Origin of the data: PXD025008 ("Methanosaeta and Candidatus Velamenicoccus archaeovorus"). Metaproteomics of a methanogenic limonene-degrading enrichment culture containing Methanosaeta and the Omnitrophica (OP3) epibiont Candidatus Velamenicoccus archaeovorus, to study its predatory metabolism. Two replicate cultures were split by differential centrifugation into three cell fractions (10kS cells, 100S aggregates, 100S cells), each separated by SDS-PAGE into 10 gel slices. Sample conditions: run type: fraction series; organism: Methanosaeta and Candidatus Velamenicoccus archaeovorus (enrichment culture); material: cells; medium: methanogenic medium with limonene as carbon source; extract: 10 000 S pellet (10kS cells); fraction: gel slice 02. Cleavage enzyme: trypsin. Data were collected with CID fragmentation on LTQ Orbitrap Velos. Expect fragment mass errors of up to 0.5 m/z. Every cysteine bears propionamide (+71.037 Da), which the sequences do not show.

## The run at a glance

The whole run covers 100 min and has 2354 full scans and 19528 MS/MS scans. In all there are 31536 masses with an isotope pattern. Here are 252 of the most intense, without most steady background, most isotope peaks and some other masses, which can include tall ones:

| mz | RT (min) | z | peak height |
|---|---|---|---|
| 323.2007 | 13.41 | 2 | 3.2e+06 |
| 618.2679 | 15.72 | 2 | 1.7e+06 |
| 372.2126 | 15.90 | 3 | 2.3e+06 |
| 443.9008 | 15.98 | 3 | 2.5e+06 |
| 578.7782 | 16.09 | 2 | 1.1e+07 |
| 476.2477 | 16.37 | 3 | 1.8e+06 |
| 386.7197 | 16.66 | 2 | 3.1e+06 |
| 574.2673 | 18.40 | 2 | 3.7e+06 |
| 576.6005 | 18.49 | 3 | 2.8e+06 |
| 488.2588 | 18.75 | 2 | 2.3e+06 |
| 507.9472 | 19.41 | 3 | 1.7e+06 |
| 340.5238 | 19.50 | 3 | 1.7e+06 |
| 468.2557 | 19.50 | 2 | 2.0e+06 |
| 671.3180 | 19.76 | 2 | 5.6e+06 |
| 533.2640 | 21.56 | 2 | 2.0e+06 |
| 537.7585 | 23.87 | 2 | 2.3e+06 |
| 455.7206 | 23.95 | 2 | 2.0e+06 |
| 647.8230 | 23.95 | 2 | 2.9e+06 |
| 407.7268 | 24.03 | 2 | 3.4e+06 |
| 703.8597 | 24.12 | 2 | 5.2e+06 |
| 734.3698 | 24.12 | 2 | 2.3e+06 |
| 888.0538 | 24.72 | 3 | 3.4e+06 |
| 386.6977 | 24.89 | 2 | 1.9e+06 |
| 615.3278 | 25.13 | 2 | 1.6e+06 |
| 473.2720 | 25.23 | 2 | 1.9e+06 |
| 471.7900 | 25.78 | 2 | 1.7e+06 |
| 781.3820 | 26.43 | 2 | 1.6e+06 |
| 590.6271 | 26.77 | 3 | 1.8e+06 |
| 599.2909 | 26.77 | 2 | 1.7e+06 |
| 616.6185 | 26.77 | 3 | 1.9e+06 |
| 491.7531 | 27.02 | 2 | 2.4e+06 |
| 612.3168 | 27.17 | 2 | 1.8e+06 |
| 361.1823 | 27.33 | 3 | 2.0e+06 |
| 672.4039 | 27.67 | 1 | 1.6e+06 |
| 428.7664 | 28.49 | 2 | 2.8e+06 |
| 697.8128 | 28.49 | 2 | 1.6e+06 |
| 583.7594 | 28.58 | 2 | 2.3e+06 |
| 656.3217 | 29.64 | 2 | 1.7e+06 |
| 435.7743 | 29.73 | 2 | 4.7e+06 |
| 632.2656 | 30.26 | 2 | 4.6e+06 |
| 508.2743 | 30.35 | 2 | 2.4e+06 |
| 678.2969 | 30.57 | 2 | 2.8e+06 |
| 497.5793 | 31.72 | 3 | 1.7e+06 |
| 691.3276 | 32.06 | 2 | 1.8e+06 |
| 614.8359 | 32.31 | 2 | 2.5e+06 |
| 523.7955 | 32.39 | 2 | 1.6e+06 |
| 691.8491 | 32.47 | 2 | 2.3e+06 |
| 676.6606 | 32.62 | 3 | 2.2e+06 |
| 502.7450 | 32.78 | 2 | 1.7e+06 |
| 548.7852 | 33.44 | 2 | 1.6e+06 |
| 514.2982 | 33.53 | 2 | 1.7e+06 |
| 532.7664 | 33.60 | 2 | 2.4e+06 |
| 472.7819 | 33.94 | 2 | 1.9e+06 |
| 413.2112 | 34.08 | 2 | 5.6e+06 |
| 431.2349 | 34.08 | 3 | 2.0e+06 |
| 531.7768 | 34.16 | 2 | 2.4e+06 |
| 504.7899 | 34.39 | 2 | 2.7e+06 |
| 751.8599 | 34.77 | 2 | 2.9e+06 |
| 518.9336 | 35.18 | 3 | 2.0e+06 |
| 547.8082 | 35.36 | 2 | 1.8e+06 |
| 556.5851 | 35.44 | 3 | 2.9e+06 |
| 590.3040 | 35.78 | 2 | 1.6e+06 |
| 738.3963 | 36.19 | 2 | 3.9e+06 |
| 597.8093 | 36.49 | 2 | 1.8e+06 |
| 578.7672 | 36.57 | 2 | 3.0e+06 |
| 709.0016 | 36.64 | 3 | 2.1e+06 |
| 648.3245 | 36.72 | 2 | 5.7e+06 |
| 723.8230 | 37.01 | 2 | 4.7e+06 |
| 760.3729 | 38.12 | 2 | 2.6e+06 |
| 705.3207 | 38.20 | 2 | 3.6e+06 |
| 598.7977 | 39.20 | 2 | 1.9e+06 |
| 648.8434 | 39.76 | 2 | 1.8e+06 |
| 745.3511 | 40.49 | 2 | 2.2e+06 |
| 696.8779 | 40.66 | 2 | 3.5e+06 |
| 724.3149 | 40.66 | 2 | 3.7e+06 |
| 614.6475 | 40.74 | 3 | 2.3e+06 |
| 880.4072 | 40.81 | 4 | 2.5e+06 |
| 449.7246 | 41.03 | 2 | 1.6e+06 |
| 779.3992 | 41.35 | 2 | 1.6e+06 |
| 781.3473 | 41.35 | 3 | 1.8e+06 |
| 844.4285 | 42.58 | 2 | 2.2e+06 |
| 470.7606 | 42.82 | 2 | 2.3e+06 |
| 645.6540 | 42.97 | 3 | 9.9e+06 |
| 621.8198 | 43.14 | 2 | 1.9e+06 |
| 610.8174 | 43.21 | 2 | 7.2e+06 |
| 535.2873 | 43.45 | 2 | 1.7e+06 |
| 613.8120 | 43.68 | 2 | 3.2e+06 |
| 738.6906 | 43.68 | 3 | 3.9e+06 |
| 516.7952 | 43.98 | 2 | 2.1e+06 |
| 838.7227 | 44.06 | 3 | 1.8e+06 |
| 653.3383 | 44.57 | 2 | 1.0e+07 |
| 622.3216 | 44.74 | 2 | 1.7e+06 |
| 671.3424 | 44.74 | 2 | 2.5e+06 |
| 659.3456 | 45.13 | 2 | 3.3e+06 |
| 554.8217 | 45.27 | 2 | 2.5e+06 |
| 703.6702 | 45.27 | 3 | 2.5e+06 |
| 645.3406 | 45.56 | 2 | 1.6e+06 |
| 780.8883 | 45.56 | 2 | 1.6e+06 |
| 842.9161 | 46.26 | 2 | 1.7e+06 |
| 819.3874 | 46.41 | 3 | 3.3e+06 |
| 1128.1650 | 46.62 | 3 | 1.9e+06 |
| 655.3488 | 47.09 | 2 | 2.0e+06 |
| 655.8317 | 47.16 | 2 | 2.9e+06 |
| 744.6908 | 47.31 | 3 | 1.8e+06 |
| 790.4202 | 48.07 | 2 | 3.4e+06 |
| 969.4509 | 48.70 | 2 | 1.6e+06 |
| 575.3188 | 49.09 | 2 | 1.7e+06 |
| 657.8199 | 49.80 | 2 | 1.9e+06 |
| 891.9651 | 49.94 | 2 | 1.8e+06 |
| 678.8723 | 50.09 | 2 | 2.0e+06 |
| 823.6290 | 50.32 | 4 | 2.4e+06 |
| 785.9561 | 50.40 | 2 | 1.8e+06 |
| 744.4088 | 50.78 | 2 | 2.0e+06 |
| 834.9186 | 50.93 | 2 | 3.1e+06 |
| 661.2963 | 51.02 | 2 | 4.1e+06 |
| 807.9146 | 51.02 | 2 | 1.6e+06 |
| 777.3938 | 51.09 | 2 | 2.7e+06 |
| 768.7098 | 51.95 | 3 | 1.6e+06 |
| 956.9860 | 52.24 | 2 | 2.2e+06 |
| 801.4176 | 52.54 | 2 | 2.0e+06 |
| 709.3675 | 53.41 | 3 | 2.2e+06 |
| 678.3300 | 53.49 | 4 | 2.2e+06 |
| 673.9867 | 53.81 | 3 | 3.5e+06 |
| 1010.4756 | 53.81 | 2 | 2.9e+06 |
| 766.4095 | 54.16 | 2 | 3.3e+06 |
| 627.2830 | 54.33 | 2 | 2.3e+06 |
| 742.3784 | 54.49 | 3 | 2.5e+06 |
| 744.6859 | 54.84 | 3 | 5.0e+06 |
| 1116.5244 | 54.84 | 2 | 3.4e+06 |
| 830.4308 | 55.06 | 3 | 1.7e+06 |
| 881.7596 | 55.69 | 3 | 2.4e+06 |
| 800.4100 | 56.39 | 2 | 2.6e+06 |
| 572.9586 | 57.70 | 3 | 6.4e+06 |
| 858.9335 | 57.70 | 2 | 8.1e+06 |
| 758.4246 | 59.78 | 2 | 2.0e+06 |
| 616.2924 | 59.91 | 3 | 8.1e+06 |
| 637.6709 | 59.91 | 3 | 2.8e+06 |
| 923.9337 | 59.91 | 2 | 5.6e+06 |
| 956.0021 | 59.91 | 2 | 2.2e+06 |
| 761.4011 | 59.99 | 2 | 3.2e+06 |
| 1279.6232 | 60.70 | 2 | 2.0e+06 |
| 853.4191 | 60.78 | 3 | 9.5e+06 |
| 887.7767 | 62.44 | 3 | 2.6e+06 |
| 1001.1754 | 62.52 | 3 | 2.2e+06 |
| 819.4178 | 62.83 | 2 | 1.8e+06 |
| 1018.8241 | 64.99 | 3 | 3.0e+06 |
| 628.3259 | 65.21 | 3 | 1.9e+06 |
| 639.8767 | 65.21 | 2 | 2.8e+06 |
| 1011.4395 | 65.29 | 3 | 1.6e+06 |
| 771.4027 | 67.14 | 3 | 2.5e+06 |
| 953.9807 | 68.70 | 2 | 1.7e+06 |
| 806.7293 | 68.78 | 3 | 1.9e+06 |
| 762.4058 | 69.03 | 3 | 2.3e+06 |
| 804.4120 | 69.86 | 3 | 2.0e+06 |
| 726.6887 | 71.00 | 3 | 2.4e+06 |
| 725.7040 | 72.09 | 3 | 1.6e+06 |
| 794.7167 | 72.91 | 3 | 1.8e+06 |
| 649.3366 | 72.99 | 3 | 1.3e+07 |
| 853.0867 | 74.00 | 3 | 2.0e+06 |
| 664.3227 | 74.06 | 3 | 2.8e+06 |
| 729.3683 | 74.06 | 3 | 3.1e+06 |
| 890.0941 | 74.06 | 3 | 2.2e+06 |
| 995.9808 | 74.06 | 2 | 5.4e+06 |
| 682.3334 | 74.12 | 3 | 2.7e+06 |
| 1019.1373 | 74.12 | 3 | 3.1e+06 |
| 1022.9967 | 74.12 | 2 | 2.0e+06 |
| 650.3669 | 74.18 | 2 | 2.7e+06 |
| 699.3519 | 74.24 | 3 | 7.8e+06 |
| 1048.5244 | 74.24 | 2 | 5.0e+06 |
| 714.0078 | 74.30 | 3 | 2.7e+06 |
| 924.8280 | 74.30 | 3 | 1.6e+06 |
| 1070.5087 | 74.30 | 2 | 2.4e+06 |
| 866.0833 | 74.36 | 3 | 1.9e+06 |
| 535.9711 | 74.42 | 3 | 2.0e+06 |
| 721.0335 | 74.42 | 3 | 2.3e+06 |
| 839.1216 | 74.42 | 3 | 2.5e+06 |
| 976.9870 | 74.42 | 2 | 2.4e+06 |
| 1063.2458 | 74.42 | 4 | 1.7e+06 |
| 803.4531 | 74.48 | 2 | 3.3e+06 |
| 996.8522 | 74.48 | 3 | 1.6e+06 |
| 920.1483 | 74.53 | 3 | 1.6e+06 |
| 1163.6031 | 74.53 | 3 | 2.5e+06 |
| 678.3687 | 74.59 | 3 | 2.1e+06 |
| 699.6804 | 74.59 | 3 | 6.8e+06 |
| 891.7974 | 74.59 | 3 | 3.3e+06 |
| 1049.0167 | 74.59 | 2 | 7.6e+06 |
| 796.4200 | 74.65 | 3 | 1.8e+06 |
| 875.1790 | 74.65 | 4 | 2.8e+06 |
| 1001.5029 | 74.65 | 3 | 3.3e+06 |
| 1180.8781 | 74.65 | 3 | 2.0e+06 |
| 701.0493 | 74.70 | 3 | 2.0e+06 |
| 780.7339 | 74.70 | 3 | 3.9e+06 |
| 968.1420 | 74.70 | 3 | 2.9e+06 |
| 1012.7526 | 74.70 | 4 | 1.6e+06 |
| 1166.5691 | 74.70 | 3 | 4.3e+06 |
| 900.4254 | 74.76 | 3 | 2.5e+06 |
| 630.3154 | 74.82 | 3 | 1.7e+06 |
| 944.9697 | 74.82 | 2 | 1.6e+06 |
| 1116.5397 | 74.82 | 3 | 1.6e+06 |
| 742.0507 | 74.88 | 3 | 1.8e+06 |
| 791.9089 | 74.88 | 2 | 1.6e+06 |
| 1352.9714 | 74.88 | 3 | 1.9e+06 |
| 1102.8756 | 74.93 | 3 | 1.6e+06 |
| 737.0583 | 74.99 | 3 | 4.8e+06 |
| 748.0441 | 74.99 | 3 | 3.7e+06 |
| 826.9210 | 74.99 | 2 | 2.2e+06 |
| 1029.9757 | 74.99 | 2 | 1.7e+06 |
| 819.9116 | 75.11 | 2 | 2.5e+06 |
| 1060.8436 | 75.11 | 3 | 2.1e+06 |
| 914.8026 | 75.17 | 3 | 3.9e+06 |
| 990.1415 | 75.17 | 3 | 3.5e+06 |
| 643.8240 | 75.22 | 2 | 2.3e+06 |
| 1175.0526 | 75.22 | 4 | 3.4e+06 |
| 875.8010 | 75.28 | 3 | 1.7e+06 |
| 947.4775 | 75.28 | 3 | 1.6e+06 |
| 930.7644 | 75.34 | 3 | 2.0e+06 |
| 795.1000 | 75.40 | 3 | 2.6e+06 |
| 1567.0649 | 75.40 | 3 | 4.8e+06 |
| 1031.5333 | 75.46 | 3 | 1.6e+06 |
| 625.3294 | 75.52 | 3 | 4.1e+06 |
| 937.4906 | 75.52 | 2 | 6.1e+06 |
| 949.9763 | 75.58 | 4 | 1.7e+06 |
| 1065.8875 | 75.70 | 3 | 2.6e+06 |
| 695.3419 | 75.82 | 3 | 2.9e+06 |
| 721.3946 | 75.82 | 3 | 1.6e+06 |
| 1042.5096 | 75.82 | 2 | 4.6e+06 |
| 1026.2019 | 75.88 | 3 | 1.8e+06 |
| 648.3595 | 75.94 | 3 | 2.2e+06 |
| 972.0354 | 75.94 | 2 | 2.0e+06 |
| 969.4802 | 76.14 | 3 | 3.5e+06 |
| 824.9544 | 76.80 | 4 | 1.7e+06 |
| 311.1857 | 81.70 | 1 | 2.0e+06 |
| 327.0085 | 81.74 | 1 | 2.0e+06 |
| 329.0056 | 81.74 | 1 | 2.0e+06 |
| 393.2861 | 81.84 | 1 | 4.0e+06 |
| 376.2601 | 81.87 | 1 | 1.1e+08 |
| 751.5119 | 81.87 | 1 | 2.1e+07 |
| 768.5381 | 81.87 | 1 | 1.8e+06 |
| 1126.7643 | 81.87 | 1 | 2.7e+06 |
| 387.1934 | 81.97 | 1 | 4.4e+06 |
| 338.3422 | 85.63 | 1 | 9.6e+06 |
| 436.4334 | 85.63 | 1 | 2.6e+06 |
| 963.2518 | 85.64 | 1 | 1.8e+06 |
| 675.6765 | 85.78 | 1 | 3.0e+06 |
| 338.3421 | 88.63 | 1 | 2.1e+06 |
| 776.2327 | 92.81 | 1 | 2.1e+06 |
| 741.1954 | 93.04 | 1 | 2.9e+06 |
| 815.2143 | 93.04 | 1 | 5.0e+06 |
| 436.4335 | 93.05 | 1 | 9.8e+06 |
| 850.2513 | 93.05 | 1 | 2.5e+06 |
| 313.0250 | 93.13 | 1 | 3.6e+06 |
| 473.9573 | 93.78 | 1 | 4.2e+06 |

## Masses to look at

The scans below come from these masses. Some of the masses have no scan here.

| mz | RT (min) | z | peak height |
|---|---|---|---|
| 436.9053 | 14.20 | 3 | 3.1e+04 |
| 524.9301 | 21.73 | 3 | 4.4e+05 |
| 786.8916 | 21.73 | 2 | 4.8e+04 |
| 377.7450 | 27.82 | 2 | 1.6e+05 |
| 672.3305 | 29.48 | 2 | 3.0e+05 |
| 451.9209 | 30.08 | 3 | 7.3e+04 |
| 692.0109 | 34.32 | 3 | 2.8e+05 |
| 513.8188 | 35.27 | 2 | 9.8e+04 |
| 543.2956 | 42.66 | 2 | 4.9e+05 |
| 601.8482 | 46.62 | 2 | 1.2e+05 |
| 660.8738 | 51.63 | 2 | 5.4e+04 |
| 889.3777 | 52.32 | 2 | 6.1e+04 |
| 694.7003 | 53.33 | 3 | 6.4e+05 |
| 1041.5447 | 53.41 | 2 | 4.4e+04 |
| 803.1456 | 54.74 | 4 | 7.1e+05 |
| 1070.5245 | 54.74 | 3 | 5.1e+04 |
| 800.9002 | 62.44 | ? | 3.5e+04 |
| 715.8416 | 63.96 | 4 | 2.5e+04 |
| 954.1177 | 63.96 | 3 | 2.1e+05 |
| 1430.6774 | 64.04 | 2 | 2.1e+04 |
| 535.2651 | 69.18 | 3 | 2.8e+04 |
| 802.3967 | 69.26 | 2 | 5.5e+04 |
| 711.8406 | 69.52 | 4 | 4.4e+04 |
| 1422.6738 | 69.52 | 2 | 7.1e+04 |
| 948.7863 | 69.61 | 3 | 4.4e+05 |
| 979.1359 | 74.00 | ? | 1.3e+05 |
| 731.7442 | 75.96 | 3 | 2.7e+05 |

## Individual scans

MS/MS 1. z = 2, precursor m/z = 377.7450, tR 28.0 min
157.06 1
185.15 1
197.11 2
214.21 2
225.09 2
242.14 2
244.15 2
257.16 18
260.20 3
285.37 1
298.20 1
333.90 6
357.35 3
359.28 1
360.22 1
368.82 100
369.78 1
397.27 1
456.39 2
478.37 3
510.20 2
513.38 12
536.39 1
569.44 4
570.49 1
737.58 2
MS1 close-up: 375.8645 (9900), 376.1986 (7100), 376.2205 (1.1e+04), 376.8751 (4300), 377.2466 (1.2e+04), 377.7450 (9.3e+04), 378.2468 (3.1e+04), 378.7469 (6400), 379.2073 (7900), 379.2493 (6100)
Peptide: QIPGVLK (prob. 0.50)
Ion assignments: 260.20 [y2] | 513.38 [y5] | 257.16 [y5++] | 478.37 [b5-NH3] | 368.82 [precursor-H2O++]

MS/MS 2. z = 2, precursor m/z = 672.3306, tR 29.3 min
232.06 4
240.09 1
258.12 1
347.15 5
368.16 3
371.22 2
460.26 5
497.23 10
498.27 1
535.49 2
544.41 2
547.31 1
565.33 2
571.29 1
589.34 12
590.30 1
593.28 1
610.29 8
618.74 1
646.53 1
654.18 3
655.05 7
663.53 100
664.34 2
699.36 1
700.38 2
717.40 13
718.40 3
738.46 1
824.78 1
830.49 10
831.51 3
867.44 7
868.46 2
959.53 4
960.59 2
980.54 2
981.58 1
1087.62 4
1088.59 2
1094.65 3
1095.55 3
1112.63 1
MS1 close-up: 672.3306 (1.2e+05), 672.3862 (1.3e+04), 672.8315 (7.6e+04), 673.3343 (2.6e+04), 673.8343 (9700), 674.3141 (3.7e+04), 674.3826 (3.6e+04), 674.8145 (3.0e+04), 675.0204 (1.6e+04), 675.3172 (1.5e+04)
Peptide: QQQELQELDGR (prob. 0.99)
Ion assignments: 232.06 [y2] | 347.15 [y3] | 460.26 [y4] | 589.34 [y5] | 717.40 [y6] | 830.49 [y7] | 959.53 [y8] | 1087.62 [y9] | 544.41 [y9++] | 700.38 [y6-NH3] | 368.16 [b3-NH3] | 497.23 [b4-NH3] | 610.29 [b5-NH3] | 867.44 [b7-NH3] | 1094.65 [b9-H2O] | 663.53 [precursor-H2O++] | 498.27 [b4-NH3 isotope] | 590.30 [y5 isotope] | 718.40 [y6 isotope] | 831.51 [y7 isotope] | 868.46 [b7-NH3 isotope] | 960.59 [y8 isotope] | 1088.59 [y9 isotope]

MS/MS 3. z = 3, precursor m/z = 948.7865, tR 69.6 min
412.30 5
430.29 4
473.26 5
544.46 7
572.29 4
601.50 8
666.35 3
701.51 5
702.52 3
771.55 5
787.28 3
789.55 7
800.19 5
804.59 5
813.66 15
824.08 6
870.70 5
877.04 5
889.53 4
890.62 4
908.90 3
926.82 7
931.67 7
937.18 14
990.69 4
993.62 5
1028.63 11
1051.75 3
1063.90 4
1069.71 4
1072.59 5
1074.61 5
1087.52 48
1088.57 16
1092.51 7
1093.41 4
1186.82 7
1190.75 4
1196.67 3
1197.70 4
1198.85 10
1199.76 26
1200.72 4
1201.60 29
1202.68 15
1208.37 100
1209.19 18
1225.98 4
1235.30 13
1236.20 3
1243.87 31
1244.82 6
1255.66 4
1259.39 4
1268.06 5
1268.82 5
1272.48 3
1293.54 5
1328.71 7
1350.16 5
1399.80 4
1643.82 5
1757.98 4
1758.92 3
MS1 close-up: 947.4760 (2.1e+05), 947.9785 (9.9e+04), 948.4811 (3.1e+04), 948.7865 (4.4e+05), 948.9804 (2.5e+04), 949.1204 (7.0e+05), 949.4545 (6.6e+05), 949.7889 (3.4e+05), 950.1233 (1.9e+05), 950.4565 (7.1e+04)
Peptide: SATVAPYVGFVYSETANPTGMEVYYK (prob. 0.99)
Ion assignments: 473.26 [y3] | 572.29 [y4] | 701.51 [y5] | 889.53 [y7] | 1087.52 [y9] | 544.46 [y9++] | 1201.60 [y10] | 601.50 [y10++] | 1272.48 [y11] | 877.04 [y15++] | 1028.63 [y18++] | 1208.37 [y21++] | 1243.87 [y22++] | 430.29 [b5] | 789.55 [b8] | 993.62 [b10] | 1092.51 [b11] | 1255.66 [b12] | 1643.82 [b16] | 1757.98 [b17] | 1072.59 [b21++] | 1186.82 [b23++] | 412.30 [b5-H2O] | 1074.61 [b11-H2O] | 813.66 [b16-H2O++] | 702.52 [y5 isotope] | 1088.57 [y9 isotope] | 1093.41 [b11 isotope] | 1202.68 [y10 isotope] | 1758.92 [b17 isotope]

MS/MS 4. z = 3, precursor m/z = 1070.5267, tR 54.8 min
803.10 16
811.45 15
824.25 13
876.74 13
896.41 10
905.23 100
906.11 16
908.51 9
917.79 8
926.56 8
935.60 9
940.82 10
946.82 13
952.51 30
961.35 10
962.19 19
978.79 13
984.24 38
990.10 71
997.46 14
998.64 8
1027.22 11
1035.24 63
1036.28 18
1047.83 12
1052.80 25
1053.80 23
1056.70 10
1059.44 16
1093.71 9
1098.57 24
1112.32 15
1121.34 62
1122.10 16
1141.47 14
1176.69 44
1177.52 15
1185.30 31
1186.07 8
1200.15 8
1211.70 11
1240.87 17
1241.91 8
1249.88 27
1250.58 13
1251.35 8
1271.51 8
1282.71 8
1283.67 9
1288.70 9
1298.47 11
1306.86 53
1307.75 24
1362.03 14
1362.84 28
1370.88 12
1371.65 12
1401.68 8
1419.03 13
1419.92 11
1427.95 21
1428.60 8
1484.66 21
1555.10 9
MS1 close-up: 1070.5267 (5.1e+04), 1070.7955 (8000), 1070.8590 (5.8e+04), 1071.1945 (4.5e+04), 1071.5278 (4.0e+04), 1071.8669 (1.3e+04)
Peptide: LELNQNEQGDFIGFGHQALTADNAQHTLK (prob. 0.99)
Ion assignments: 811.45 [y7] | 926.56 [y8] | 997.46 [y9] | 1098.57 [y10] | 1211.70 [y11] | 1282.71 [y12] | 803.10 [y15++] | 876.74 [y16++] | 905.23 [y17++] | 1035.24 [y19++] | 1121.34 [y21++] | 1185.30 [y22++] | 1249.88 [y23++] | 1306.86 [y24++] | 1370.88 [y25++] | 1427.95 [y26++] | 990.10 [y27+++] | 1141.47 [b10] | 1288.70 [b11] | 1401.68 [b12] | 1056.70 [b19++] | 1200.15 [b22++] | 984.24 [b27+++] | 1271.51 [b11-NH3] | 998.64 [y9 isotope]

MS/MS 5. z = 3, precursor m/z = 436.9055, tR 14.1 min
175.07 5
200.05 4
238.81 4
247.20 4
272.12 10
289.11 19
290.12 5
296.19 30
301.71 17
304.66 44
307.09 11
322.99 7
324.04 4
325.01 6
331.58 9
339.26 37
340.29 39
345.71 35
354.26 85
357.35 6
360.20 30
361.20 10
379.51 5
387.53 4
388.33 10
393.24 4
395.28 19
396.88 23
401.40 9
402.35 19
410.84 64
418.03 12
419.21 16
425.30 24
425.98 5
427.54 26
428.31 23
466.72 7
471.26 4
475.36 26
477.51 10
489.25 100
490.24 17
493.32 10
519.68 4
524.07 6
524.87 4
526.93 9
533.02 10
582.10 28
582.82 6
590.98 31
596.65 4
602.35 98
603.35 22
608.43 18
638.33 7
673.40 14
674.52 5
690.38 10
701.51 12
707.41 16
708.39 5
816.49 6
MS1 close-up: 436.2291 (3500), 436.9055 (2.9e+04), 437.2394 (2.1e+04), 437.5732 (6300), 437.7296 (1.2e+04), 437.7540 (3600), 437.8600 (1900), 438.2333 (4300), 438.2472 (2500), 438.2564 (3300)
Peptide: KQVHDVIEANR (prob. 0.99)
Ion assignments: 175.07 [y1] | 289.11 [y2] | 360.20 [y3] | 489.25 [y4] | 602.35 [y5] | 301.71 [y5++] | 701.51 [y6] | 816.49 [y7] | 477.51 [y8++] | 526.93 [y9++] | 590.98 [y10++] | 493.32 [b4] | 247.20 [b4++] | 608.43 [b5] | 304.66 [b5++] | 707.41 [b6] | 354.26 [b6++] | 410.84 [b7++] | 272.12 [y2-NH3] | 471.26 [y4-H2O] | 339.26 [b3-NH3] | 475.36 [b8++ or b4-H2O] | 361.20 [y3 isotope] | 490.24 [y4 isotope] | 603.35 [y5 isotope] | 708.39 [b6 isotope]

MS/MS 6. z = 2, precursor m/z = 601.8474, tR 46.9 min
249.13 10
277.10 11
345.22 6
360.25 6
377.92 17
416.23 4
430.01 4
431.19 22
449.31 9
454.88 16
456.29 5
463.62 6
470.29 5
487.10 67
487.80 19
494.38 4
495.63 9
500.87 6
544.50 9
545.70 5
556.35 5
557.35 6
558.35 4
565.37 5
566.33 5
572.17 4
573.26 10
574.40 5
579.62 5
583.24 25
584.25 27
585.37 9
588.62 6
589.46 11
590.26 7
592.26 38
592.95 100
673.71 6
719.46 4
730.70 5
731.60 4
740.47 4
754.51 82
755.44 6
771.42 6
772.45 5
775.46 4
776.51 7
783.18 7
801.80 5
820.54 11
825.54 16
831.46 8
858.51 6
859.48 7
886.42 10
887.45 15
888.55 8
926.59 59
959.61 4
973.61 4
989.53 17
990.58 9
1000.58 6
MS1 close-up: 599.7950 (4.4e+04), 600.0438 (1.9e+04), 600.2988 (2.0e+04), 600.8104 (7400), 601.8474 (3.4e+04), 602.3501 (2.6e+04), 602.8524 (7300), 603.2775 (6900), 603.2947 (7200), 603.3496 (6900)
Peptide: YLTAPQAILGR (prob. 0.90)
Ion assignments: 345.22 [y3] | 754.51 [y7] | 377.92 [y7++] | 825.54 [y8] | 926.59 [y9] | 277.10 [b2] | 449.31 [b4] | 858.51 [b8] | 454.88 [y9-H2O++] | 360.25 [b3-H2O] | 431.19 [b4-H2O] | 249.13 [a2] | 1000.58 [a10] | 592.95 [precursor-H2O++] | 755.44 [y7 isotope]

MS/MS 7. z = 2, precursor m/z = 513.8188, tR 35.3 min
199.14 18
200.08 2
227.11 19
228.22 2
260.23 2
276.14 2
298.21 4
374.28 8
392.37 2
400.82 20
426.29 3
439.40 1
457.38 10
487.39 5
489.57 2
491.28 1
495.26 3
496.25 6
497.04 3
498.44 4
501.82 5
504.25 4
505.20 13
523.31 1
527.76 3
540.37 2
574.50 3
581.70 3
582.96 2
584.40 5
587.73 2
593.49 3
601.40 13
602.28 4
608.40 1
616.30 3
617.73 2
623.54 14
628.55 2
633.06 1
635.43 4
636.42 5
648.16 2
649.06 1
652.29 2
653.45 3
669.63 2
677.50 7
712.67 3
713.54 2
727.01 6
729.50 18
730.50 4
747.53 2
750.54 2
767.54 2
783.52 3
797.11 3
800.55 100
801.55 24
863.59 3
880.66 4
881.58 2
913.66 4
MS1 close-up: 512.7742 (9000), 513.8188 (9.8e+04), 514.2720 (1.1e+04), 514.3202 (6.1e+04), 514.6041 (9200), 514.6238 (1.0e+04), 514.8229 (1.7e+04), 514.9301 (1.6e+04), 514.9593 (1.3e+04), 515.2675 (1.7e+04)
Peptide: LLAQNLNIK (prob. 0.99)
Ion assignments: 260.23 [y2] | 374.28 [y3] | 487.39 [y4] | 601.40 [y5] | 729.50 [y6] | 800.55 [y7] | 400.82 [y7++] | 913.66 [y8] | 457.38 [y8++] | 227.11 [b2] | 298.21 [b3] | 426.29 [b4] | 540.37 [b5] | 653.45 [b6] | 767.54 [b7] | 880.66 [b8] | 584.40 [y5-NH3] | 783.52 [y7-NH3] | 635.43 [b6-H2O] | 636.42 [b6-NH3] | 863.59 [b8-NH3] | 199.14 [a2] | 505.20 [precursor-H2O++] | 602.28 [y5 isotope] | 730.50 [y6 isotope] | 801.55 [y7 isotope] | 881.58 [b8 isotope]

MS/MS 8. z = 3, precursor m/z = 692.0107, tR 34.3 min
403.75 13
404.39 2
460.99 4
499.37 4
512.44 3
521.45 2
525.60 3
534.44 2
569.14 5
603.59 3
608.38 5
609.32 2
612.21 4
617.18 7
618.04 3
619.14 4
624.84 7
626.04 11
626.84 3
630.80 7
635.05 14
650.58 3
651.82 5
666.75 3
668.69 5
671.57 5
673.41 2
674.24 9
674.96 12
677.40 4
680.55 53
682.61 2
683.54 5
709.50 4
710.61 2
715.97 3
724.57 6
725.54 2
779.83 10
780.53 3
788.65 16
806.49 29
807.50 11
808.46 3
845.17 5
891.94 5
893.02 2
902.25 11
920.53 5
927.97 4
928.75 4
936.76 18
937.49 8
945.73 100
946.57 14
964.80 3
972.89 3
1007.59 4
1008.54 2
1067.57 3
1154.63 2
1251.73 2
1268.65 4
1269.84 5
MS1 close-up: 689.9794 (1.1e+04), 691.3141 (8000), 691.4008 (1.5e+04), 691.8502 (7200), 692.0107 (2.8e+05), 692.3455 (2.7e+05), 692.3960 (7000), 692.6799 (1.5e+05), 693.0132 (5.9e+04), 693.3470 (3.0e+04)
Peptide: AISNIQDHSTSNPTSFVQK (prob. 0.99)
Ion assignments: 521.45 [y4] | 608.38 [y5] | 709.50 [y6] | 806.49 [y7] | 403.75 [y7++] | 920.53 [y8] | 1007.59 [y9] | 788.65 [y14++] | 902.25 [y16++] | 945.73 [y17++] | 499.37 [b5] | 1067.57 [b10] | 534.44 [b10++] | 1154.63 [b11] | 1268.65 [b12] | 635.05 [b12++] | 683.54 [b13++] | 626.04 [b12-H2O++] | 674.24 [b13-H2O++] | 779.83 [y14-NH3++ or y14-H2O++] | 936.76 [y17-H2O++ or y17-NH3++] | 710.61 [y6 isotope] | 807.50 [y7 isotope] | 1008.54 [y9 isotope]

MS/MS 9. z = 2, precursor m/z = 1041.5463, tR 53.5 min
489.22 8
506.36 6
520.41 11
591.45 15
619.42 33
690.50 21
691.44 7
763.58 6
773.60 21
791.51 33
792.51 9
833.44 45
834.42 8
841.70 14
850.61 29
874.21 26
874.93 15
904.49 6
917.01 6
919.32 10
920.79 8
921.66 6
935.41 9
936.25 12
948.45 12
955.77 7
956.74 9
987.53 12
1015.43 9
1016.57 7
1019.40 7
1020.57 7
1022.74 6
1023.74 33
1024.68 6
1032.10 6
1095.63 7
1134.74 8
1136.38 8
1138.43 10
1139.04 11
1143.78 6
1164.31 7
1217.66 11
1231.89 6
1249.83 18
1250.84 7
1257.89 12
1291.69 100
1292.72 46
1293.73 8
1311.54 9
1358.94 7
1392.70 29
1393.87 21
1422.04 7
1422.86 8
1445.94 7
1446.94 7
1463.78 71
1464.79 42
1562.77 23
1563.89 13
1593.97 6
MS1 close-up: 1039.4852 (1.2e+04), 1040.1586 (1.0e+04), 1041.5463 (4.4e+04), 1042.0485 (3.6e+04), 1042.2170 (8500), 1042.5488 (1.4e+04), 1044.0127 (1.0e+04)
Peptide: VLGLHVATPVFDGASENEVK (prob. 0.99)
Ion assignments: 489.22 [y4] | 833.44 [y8] | 948.45 [y9] | 1095.63 [y10] | 1291.69 [y12] | 1392.70 [y13] | 1463.78 [y14] | 1562.77 [y15] | 850.61 [y16++] | 935.41 [y18++] | 520.41 [b5] | 619.42 [b6] | 690.50 [b7] | 791.51 [b8] | 987.53 [b10] | 1134.74 [b11] | 1249.83 [b12] | 1593.97 [b16] | 591.45 [a6] | 763.58 [a8] | 691.44 [b7 isotope] | 792.51 [b8 isotope] | 834.42 [y8 isotope] | 1250.84 [b12 isotope] | 1292.72 [y12 isotope] | 1393.87 [y13 isotope] | 1563.89 [y15 isotope]

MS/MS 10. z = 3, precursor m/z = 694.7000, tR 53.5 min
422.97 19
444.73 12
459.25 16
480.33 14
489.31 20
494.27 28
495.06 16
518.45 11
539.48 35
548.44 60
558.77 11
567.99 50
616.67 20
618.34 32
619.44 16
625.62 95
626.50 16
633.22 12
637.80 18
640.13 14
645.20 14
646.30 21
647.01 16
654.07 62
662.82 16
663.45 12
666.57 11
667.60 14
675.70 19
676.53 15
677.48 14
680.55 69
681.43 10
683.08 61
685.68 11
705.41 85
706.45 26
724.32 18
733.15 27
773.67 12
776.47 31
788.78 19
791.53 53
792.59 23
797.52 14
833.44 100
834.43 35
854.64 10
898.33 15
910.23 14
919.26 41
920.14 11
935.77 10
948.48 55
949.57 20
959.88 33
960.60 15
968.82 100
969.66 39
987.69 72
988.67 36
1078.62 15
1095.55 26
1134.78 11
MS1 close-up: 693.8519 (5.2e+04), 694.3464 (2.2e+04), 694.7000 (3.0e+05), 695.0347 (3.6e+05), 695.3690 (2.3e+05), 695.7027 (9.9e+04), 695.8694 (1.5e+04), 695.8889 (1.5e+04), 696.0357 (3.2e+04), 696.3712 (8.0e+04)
Same neutral mass as scan 9, in a different charge state and at about the same time. Shared peaks include that scan's b8, b10, b11, y4, y8, y9, y10 and y18++.
Peptide: VLGLHVATPVFDGASENEVK (prob. 0.99)
Ion assignments: 489.31 [y4] | 618.34 [y5] | 705.41 [y6] | 776.47 [y7] | 833.44 [y8] | 948.48 [y9] | 1095.55 [y10] | 548.44 [y10++] | 646.30 [y12++] | 935.77 [y18++] | 791.53 [b8] | 987.69 [b10] | 494.27 [b10++] | 1134.78 [b11] | 567.99 [b11++] | 625.62 [b12++] | 654.07 [b13++] | 733.15 [b15++] | 797.52 [b16++] | 854.64 [b17++] | 919.26 [b18++] | 968.82 [b19++] | 680.55 [b14-H2O++] | 706.45 [y6 isotope] | 792.59 [b8 isotope] | 834.43 [y8 isotope] | 949.57 [y9 isotope] | 988.67 [b10 isotope]

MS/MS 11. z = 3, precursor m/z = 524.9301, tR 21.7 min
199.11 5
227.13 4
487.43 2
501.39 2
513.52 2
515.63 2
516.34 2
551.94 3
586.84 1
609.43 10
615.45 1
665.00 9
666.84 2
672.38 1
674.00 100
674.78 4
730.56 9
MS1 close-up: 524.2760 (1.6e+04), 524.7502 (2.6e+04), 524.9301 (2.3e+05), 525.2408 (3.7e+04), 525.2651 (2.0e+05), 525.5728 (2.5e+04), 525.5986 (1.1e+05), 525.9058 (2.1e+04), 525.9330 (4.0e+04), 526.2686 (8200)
Peptide: IIEDTAQAHGAQYR (prob. 0.90)
Ion assignments: 551.94 [y10++] | 674.00 [y12++] | 730.56 [y13++] | 227.13 [b2] | 665.00 [y12-H2O++] | 199.11 [a2] | 609.43 [y11++ or b12-H2O++]

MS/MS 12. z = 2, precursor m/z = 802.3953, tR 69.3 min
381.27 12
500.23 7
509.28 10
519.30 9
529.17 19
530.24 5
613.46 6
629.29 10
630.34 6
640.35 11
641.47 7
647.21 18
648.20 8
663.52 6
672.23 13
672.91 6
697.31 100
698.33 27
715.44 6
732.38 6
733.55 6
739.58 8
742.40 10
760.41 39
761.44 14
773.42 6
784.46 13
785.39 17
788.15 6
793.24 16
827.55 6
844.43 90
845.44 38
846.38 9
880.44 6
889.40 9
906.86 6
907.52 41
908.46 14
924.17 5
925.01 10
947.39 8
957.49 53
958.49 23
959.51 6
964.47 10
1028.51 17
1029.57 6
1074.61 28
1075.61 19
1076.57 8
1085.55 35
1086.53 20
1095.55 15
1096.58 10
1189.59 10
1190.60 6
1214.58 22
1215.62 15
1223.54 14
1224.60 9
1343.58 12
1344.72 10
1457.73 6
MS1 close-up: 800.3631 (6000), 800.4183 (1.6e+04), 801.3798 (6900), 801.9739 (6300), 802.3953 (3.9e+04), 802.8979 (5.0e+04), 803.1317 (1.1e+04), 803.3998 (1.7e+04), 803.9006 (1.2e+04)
Peptide: FLEEGALFGMQSFK (prob. 0.99)
Ion assignments: 381.27 [y3] | 509.28 [y4] | 640.35 [y5] | 697.31 [y6] | 844.43 [y7] | 957.49 [y8] | 1028.51 [y9] | 1085.55 [y10] | 1214.58 [y11] | 1343.58 [y12] | 672.23 [y12++] | 519.30 [b4] | 647.21 [b6] | 760.41 [b7] | 907.52 [b8] | 964.47 [b9] | 1095.55 [b10] | 1223.54 [b11] | 1457.73 [b13] | 663.52 [y12-H2O++] | 629.29 [b6-H2O] | 742.40 [b7-H2O] | 889.40 [b8-H2O] | 732.38 [a7] | 793.24 [precursor-H2O++] | 648.20 [b6 isotope] | 698.33 [y6 isotope] | 761.44 [b7 isotope] | 845.44 [y7 isotope] | 908.46 [b8 isotope] | 958.49 [y8 isotope] | 1029.57 [y9 isotope] | 1086.53 [y10 isotope] | 1096.58 [b10 isotope] | 1215.62 [y11 isotope] | 1224.60 [b11 isotope] | 1344.72 [y12 isotope]

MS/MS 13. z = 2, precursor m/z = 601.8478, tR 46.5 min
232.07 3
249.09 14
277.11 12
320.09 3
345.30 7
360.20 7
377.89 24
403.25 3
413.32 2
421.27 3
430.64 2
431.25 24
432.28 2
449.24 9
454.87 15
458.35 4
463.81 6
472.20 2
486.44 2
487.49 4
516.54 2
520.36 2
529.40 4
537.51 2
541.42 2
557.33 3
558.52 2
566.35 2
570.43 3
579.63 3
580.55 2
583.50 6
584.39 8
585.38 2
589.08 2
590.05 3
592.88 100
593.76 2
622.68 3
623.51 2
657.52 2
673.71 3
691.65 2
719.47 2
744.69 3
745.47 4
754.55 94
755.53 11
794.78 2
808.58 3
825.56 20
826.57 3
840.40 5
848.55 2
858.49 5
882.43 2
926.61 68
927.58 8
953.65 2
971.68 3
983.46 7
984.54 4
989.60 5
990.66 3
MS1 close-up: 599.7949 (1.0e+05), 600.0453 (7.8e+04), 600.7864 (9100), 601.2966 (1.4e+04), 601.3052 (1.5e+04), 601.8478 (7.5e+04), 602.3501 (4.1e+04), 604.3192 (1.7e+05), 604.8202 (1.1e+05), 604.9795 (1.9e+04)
The same precursor as scan 6 and at about the same time. Shared peaks include that scan's b2, b4, b8, y3, y7, y7++, y8 and y9.
Peptide: YLTAPQAILGR (prob. 0.99)
Ion assignments: 232.07 [y2] | 345.30 [y3] | 458.35 [y4] | 529.40 [y5] | 754.55 [y7] | 377.89 [y7++] | 825.56 [y8] | 926.61 [y9] | 463.81 [y9++] | 277.11 [b2] | 449.24 [b4] | 745.47 [b7] | 858.49 [b8] | 971.68 [b9] | 808.58 [y8-NH3] | 454.87 [y9-H2O++] | 360.20 [b3-H2O] | 431.25 [b4-H2O] | 953.65 [b9-H2O] | 249.09 [a2] | 421.27 [a4] | 592.88 [precursor-H2O++] | 755.53 [y7 isotope] | 826.57 [y8 isotope] | 927.58 [y9 isotope]

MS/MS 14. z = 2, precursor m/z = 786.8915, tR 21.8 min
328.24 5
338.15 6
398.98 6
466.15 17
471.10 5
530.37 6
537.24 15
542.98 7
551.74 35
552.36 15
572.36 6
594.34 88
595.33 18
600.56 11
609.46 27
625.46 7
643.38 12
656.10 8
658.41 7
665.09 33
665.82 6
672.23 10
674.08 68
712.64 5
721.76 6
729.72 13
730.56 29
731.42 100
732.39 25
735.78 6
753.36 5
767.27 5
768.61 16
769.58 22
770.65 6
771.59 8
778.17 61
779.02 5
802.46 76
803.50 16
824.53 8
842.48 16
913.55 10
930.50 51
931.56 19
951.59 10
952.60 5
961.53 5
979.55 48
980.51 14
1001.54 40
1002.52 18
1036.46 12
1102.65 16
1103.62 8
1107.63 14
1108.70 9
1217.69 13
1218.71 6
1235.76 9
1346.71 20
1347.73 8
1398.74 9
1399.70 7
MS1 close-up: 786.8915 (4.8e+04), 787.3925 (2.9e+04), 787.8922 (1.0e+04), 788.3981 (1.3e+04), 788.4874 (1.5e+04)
The same neutral mass as scan 11, at another charge and at about the same time. The peaks in common include scan 11's y10++, y12++ and y13++.
Peptide: IIEDTAQAHGAQYR (prob. 0.99)
Ion assignments: 338.15 [y2] | 537.24 [y4] | 594.34 [y5] | 731.42 [y6] | 802.46 [y7] | 930.50 [y8] | 1001.54 [y9] | 1102.65 [y10] | 551.74 [y10++] | 1217.69 [y11] | 1346.71 [y12] | 674.08 [y12++] | 730.56 [y13++] | 572.36 [b5] | 643.38 [b6] | 771.59 [b7] | 842.48 [b8] | 979.55 [b9] | 1036.46 [b10] | 1107.63 [b11] | 1235.76 [b12] | 1398.74 [b13] | 913.55 [y8-NH3] | 542.98 [y10-H2O++] | 600.56 [y11-H2O++] | 665.09 [y12-H2O++] | 625.46 [b6-H2O] | 753.36 [b7-H2O] | 824.53 [b8-H2O] | 961.53 [b9-H2O] | 328.24 [a3] | 466.15 [y3 or y8++] | 609.46 [y11++ or b12-H2O++] | 778.17 [precursor-H2O++] | 595.33 [y5 isotope] | 732.39 [y6 isotope] | 803.50 [y7 isotope] | 931.56 [y8 isotope] | 980.51 [b9 isotope] | 1002.52 [y9 isotope] | 1103.62 [y10 isotope] | 1108.70 [b11 isotope] | 1347.73 [y12 isotope] | 1399.70 [b13 isotope]

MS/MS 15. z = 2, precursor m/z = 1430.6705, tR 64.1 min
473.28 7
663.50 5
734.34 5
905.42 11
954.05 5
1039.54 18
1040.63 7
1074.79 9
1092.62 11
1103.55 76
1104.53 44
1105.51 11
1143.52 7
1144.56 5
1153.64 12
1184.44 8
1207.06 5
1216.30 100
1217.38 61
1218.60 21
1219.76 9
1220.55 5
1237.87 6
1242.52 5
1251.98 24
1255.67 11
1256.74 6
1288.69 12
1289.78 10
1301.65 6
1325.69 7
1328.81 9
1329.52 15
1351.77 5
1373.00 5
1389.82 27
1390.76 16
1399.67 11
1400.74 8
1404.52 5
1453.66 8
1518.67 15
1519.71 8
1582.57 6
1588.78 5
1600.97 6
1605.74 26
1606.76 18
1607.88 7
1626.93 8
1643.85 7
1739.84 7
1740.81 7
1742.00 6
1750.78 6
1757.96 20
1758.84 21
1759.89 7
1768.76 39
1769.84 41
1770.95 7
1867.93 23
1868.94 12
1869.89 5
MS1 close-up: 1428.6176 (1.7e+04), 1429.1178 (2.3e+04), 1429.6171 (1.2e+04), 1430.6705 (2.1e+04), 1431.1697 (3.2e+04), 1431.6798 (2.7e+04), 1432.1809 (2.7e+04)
Against scan 3, this peptide measures about 15.99 Da heavier. Recurring here: scan 3's b11, b12, b16, b17 and y3. Moved by the same mass, divided by the ion's charge: scan 3's y7 to 905.42, y9 to 1103.55, y11 to 1288.69, y21++ to 1216.30, y22++ to 1251.98.
Peptide: SATVAPYVGFVYSETANPTGM(ox)EVYYK (prob. 0.99)
Ion assignments: 473.28 [y3] | 905.42 [y7] | 1103.55 [y9] | 1288.69 [y11] | 1389.82 [y12] | 1518.67 [y13] | 1605.74 [y14] | 1768.76 [y15] | 1867.93 [y16] | 1216.30 [y21++] | 1251.98 [y22++] | 1351.77 [y24++] | 1092.62 [b11] | 1255.67 [b12] | 1643.85 [b16] | 1757.96 [b17] | 1588.78 [y14-NH3] | 1750.78 [y15-H2O] | 1207.06 [y21-H2O++] | 1074.79 [b11-H2O] | 1325.69 [b13-NH3] | 1453.66 [b14-H2O] | 1739.84 [b17-H2O] | 1104.53 [y9 isotope] | 1256.74 [b12 isotope] | 1289.78 [y11 isotope] | 1390.76 [y12 isotope] | 1519.71 [y13 isotope] | 1606.76 [y14 isotope] | 1758.84 [b17 isotope] | 1769.84 [y15 isotope] | 1868.94 [y16 isotope]

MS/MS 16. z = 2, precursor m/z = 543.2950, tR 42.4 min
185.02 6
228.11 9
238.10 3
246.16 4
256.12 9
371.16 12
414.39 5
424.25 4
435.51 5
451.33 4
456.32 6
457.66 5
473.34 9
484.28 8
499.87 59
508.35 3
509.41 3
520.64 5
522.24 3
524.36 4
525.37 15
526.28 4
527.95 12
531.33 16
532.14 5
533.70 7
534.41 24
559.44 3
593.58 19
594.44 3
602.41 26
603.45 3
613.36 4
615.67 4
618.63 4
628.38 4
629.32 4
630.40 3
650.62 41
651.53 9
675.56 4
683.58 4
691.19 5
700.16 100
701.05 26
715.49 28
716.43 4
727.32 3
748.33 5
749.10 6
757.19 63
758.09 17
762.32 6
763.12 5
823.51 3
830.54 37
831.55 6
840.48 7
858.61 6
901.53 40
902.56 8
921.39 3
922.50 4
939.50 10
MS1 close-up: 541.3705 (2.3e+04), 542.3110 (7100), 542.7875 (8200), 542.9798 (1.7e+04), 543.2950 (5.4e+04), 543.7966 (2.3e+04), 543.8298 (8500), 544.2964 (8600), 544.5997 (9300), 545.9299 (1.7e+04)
Peptide: SPADLENIVK (prob. 0.99)
Ion assignments: 246.16 [y2] | 473.34 [y4] | 602.41 [y5] | 715.49 [y6] | 830.54 [y7] | 901.53 [y8] | 451.33 [y8++] | 499.87 [y9++] | 185.02 [b2] | 256.12 [b3] | 371.16 [b4] | 484.28 [b5] | 613.36 [b6] | 727.32 [b7] | 840.48 [b8] | 939.50 [b9] | 238.10 [b3-H2O] | 823.51 [b8-NH3] | 922.50 [b9-NH3] | 228.11 [a3 or y2-H2O] | 534.41 [precursor-H2O++] | 603.45 [y5 isotope] | 716.43 [y6 isotope] | 831.55 [y7 isotope] | 902.56 [y8 isotope]

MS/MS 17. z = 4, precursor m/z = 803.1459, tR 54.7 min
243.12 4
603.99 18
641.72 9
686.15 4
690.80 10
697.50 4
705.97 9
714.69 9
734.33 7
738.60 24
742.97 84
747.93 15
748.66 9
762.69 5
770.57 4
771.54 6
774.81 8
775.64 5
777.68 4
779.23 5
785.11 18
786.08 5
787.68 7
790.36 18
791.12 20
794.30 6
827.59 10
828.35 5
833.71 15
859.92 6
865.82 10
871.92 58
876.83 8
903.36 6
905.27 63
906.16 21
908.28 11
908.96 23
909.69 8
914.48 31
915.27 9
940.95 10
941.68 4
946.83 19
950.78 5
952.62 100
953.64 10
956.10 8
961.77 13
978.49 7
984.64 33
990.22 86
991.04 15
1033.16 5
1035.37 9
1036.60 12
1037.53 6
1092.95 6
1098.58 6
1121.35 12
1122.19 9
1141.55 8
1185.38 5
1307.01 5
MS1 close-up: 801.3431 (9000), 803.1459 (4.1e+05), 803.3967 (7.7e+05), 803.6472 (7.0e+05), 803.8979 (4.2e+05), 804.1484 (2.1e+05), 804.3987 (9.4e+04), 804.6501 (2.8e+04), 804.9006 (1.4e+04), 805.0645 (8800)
The same neutral mass as scan 4, at another charge and at about the same time. Shared peaks include that scan's b10, y10, y16++, y17++, y19++, y21++, y22++ and y27+++.
Peptide: LELNQNEQGDFIGFGHQALTADNAQHTLK (prob. 0.99)
Ion assignments: 697.50 [y6] | 1098.58 [y10] | 705.97 [y13++] | 774.81 [y14++] | 876.83 [y16++] | 905.27 [y17++] | 603.99 [y17+++] | 961.77 [y18++] | 1035.37 [y19++] | 1121.35 [y21++] | 747.93 [y21+++] | 1185.38 [y22++] | 833.71 [y23+++] | 871.92 [y24+++] | 914.48 [y25+++] | 990.22 [y27+++] | 243.12 [b2] | 1141.55 [b10] | 641.72 [y18+++ or y12++]

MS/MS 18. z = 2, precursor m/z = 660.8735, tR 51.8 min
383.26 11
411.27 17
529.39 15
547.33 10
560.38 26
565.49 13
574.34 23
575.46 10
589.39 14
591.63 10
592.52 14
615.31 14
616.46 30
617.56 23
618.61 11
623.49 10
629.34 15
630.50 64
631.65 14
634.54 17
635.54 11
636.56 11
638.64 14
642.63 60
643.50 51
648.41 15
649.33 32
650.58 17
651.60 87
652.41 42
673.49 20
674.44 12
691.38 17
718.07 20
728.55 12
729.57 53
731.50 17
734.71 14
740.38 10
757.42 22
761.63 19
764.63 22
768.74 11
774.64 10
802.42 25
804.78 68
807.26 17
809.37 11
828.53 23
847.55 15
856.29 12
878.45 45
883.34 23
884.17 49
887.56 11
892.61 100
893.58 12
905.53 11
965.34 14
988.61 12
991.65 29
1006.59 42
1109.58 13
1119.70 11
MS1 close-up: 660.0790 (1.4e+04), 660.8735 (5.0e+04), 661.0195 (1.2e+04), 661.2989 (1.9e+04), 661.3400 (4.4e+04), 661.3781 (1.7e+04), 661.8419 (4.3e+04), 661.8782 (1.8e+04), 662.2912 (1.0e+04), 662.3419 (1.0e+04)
Peptide: ESLVYVTLTAPK (prob. 0.99)
Ion assignments: 529.39 [y5] | 630.50 [y6] | 729.57 [y7] | 892.61 [y8] | 991.65 [y9] | 592.52 [b5] | 691.38 [b6] | 905.53 [b8] | 1006.59 [b9] | 411.27 [b4-H2O] | 574.34 [b5-H2O] | 673.49 [b6-H2O] | 887.56 [b8-H2O] | 988.61 [b9-H2O] | 651.60 [precursor-H2O++] | 575.46 [b5-H2O isotope] | 631.65 [y6 isotope] | 893.58 [y8 isotope]

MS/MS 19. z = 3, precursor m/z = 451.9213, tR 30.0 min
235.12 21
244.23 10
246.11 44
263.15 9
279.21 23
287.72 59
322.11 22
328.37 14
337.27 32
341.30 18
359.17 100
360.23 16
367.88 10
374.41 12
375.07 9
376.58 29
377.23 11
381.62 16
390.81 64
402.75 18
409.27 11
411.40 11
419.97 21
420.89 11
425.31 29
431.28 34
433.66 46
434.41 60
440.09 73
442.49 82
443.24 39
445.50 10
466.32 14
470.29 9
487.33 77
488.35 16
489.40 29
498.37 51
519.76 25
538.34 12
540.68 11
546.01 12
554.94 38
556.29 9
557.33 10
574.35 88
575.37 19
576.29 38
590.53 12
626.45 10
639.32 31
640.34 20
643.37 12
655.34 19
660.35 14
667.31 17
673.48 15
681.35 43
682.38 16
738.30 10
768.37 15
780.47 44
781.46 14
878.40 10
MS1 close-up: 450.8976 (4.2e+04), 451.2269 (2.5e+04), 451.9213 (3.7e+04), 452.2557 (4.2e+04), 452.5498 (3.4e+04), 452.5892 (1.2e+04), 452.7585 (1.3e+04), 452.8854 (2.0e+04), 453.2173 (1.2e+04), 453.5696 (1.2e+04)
Peptide: LTHSLEVSQIAR (prob. 0.99)
Ion assignments: 246.11 [y2] | 359.17 [y3] | 487.33 [y4] | 574.35 [y5] | 287.72 [y5++] | 673.48 [y6] | 337.27 [y6++] | 681.35 [b6] | 780.47 [b7] | 390.81 [b7++] | 434.41 [b8++] | 498.37 [b9++] | 554.94 [b10++] | 590.53 [b11++] | 470.29 [y4-NH3] | 556.29 [y5-H2O] | 557.33 [y5-NH3] | 489.40 [b9-H2O++] | 341.30 [b6++ or y3-H2O] | 360.23 [y3 isotope] | 488.35 [y4 isotope] | 575.37 [y5 isotope] | 682.38 [b6 isotope] | 781.46 [b7 isotope]

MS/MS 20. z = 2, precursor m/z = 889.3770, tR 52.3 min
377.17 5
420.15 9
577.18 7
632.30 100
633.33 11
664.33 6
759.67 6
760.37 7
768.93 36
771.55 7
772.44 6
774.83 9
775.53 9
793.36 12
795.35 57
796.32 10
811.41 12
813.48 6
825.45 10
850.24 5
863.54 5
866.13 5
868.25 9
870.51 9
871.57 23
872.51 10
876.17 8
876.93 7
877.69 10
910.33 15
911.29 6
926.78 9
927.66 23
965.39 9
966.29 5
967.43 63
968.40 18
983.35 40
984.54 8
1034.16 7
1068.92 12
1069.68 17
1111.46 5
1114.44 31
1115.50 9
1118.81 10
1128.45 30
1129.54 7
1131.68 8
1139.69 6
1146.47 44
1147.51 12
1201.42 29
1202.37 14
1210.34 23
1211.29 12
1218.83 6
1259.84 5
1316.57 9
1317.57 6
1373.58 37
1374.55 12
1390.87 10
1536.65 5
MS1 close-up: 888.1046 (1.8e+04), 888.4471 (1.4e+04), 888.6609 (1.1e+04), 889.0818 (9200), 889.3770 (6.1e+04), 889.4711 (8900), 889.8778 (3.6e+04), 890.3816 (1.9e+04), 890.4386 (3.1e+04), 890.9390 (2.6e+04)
Peptide: AGLYGDSFGDYPDNMR (prob. 0.99)
Ion assignments: 420.15 [y3] | 632.30 [y5] | 795.35 [y6] | 910.33 [y7] | 967.43 [y8] | 1114.44 [y9] | 1201.42 [y10] | 1316.57 [y11] | 1373.58 [y12] | 1536.65 [y13] | 768.93 [y13++] | 825.45 [y14++] | 577.18 [b6] | 664.33 [b7] | 811.41 [b8] | 868.25 [b9] | 983.35 [b10] | 1146.47 [b11] | 793.36 [b8-H2O] | 850.24 [b9-H2O] | 965.39 [b10-H2O] | 1128.45 [b11-H2O] | 377.17 [a4] | 633.33 [y5 isotope] | 796.32 [y6 isotope] | 911.29 [y7 isotope] | 966.29 [b10-H2O isotope] | 968.40 [y8 isotope] | 984.54 [b10 isotope] | 1115.50 [y9 isotope] | 1129.54 [b11-H2O isotope] | 1147.51 [b11 isotope] | 1202.37 [y10 isotope] | 1317.57 [y11 isotope] | 1374.55 [y12 isotope]

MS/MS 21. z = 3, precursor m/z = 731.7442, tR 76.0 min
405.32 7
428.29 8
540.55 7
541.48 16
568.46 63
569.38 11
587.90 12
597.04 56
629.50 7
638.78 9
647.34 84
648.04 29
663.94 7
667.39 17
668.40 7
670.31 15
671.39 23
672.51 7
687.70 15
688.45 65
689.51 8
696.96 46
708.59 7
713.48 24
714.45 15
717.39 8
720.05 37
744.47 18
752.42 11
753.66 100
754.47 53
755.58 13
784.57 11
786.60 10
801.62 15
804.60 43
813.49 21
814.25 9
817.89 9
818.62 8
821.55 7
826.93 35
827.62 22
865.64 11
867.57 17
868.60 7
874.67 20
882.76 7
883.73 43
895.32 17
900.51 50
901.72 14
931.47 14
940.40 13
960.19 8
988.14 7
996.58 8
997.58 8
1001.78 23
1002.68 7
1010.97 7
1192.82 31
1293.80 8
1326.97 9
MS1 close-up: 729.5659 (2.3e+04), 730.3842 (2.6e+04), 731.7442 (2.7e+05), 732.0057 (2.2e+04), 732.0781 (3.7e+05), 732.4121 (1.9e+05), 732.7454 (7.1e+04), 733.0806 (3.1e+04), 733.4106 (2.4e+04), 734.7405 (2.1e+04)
Peptide: SNLILFIVTPDILSVYETR (prob. 0.99)
Ion assignments: 405.32 [y3] | 568.46 [y4] | 667.39 [y5] | 867.57 [y7] | 1192.82 [y10] | 597.04 [y10++] | 1293.80 [y11] | 647.34 [y11++] | 696.96 [y12++] | 753.66 [y13++] | 826.93 [y14++] | 883.73 [y15++] | 940.40 [y16++] | 996.58 [y17++] | 428.29 [b4] | 541.48 [b5] | 688.45 [b6] | 801.62 [b7] | 900.51 [b8] | 1001.78 [b9] | 1326.97 [b12] | 663.94 [b12++] | 813.49 [b15++] | 895.32 [b16++] | 874.67 [y15-H2O++] | 671.39 [b6-NH3] | 784.57 [b7-NH3] | 882.76 [b8-H2O] | 804.60 [b15-H2O++] | 569.38 [y4 isotope] | 668.40 [y5 isotope] | 672.51 [b6-NH3 isotope] | 689.51 [b6 isotope] | 868.60 [y7 isotope] | 1002.68 [b9 isotope]

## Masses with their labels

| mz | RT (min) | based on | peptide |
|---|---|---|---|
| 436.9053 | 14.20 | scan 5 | KQVHDVIEANR |
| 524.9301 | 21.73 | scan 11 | IIEDTAQAHGAQYR |
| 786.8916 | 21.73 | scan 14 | IIEDTAQAHGAQYR |
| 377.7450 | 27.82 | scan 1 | QIPGVLK (only a guess) |
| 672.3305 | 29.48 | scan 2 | QQQELQELDGR |
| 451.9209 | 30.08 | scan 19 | LTHSLEVSQIAR |
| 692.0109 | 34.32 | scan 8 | AISNIQDHSTSNPTSFVQK |
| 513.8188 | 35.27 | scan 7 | LLAQNLNIK |
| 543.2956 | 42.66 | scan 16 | SPADLENIVK |
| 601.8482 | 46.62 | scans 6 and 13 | YLTAPQAILGR |
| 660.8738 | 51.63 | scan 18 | ESLVYVTLTAPK |
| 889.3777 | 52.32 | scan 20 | AGLYGDSFGDYPDNMR |
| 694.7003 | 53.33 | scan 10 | VLGLHVATPVFDGASENEVK |
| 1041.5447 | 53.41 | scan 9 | VLGLHVATPVFDGASENEVK |
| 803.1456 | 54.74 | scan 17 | LELNQNEQGDFIGFGHQALTADNAQHTLK |
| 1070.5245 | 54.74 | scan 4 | LELNQNEQGDFIGFGHQALTADNAQHTLK |
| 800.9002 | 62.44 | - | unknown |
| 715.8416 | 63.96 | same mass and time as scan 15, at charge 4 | SATVAPYVGFVYSETANPTGM(ox)EVYYK |
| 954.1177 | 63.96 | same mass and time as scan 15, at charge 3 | SATVAPYVGFVYSETANPTGM(ox)EVYYK |
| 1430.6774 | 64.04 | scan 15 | SATVAPYVGFVYSETANPTGM(ox)EVYYK |
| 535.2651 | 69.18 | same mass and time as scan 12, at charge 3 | FLEEGALFGMQSFK |
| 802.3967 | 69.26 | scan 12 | FLEEGALFGMQSFK |
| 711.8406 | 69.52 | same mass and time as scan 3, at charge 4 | SATVAPYVGFVYSETANPTGMEVYYK |
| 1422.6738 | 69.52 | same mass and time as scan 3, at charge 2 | SATVAPYVGFVYSETANPTGMEVYYK |
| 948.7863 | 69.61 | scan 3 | SATVAPYVGFVYSETANPTGMEVYYK |
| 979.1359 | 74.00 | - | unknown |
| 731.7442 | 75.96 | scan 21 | SNLILFIVTPDILSVYETR |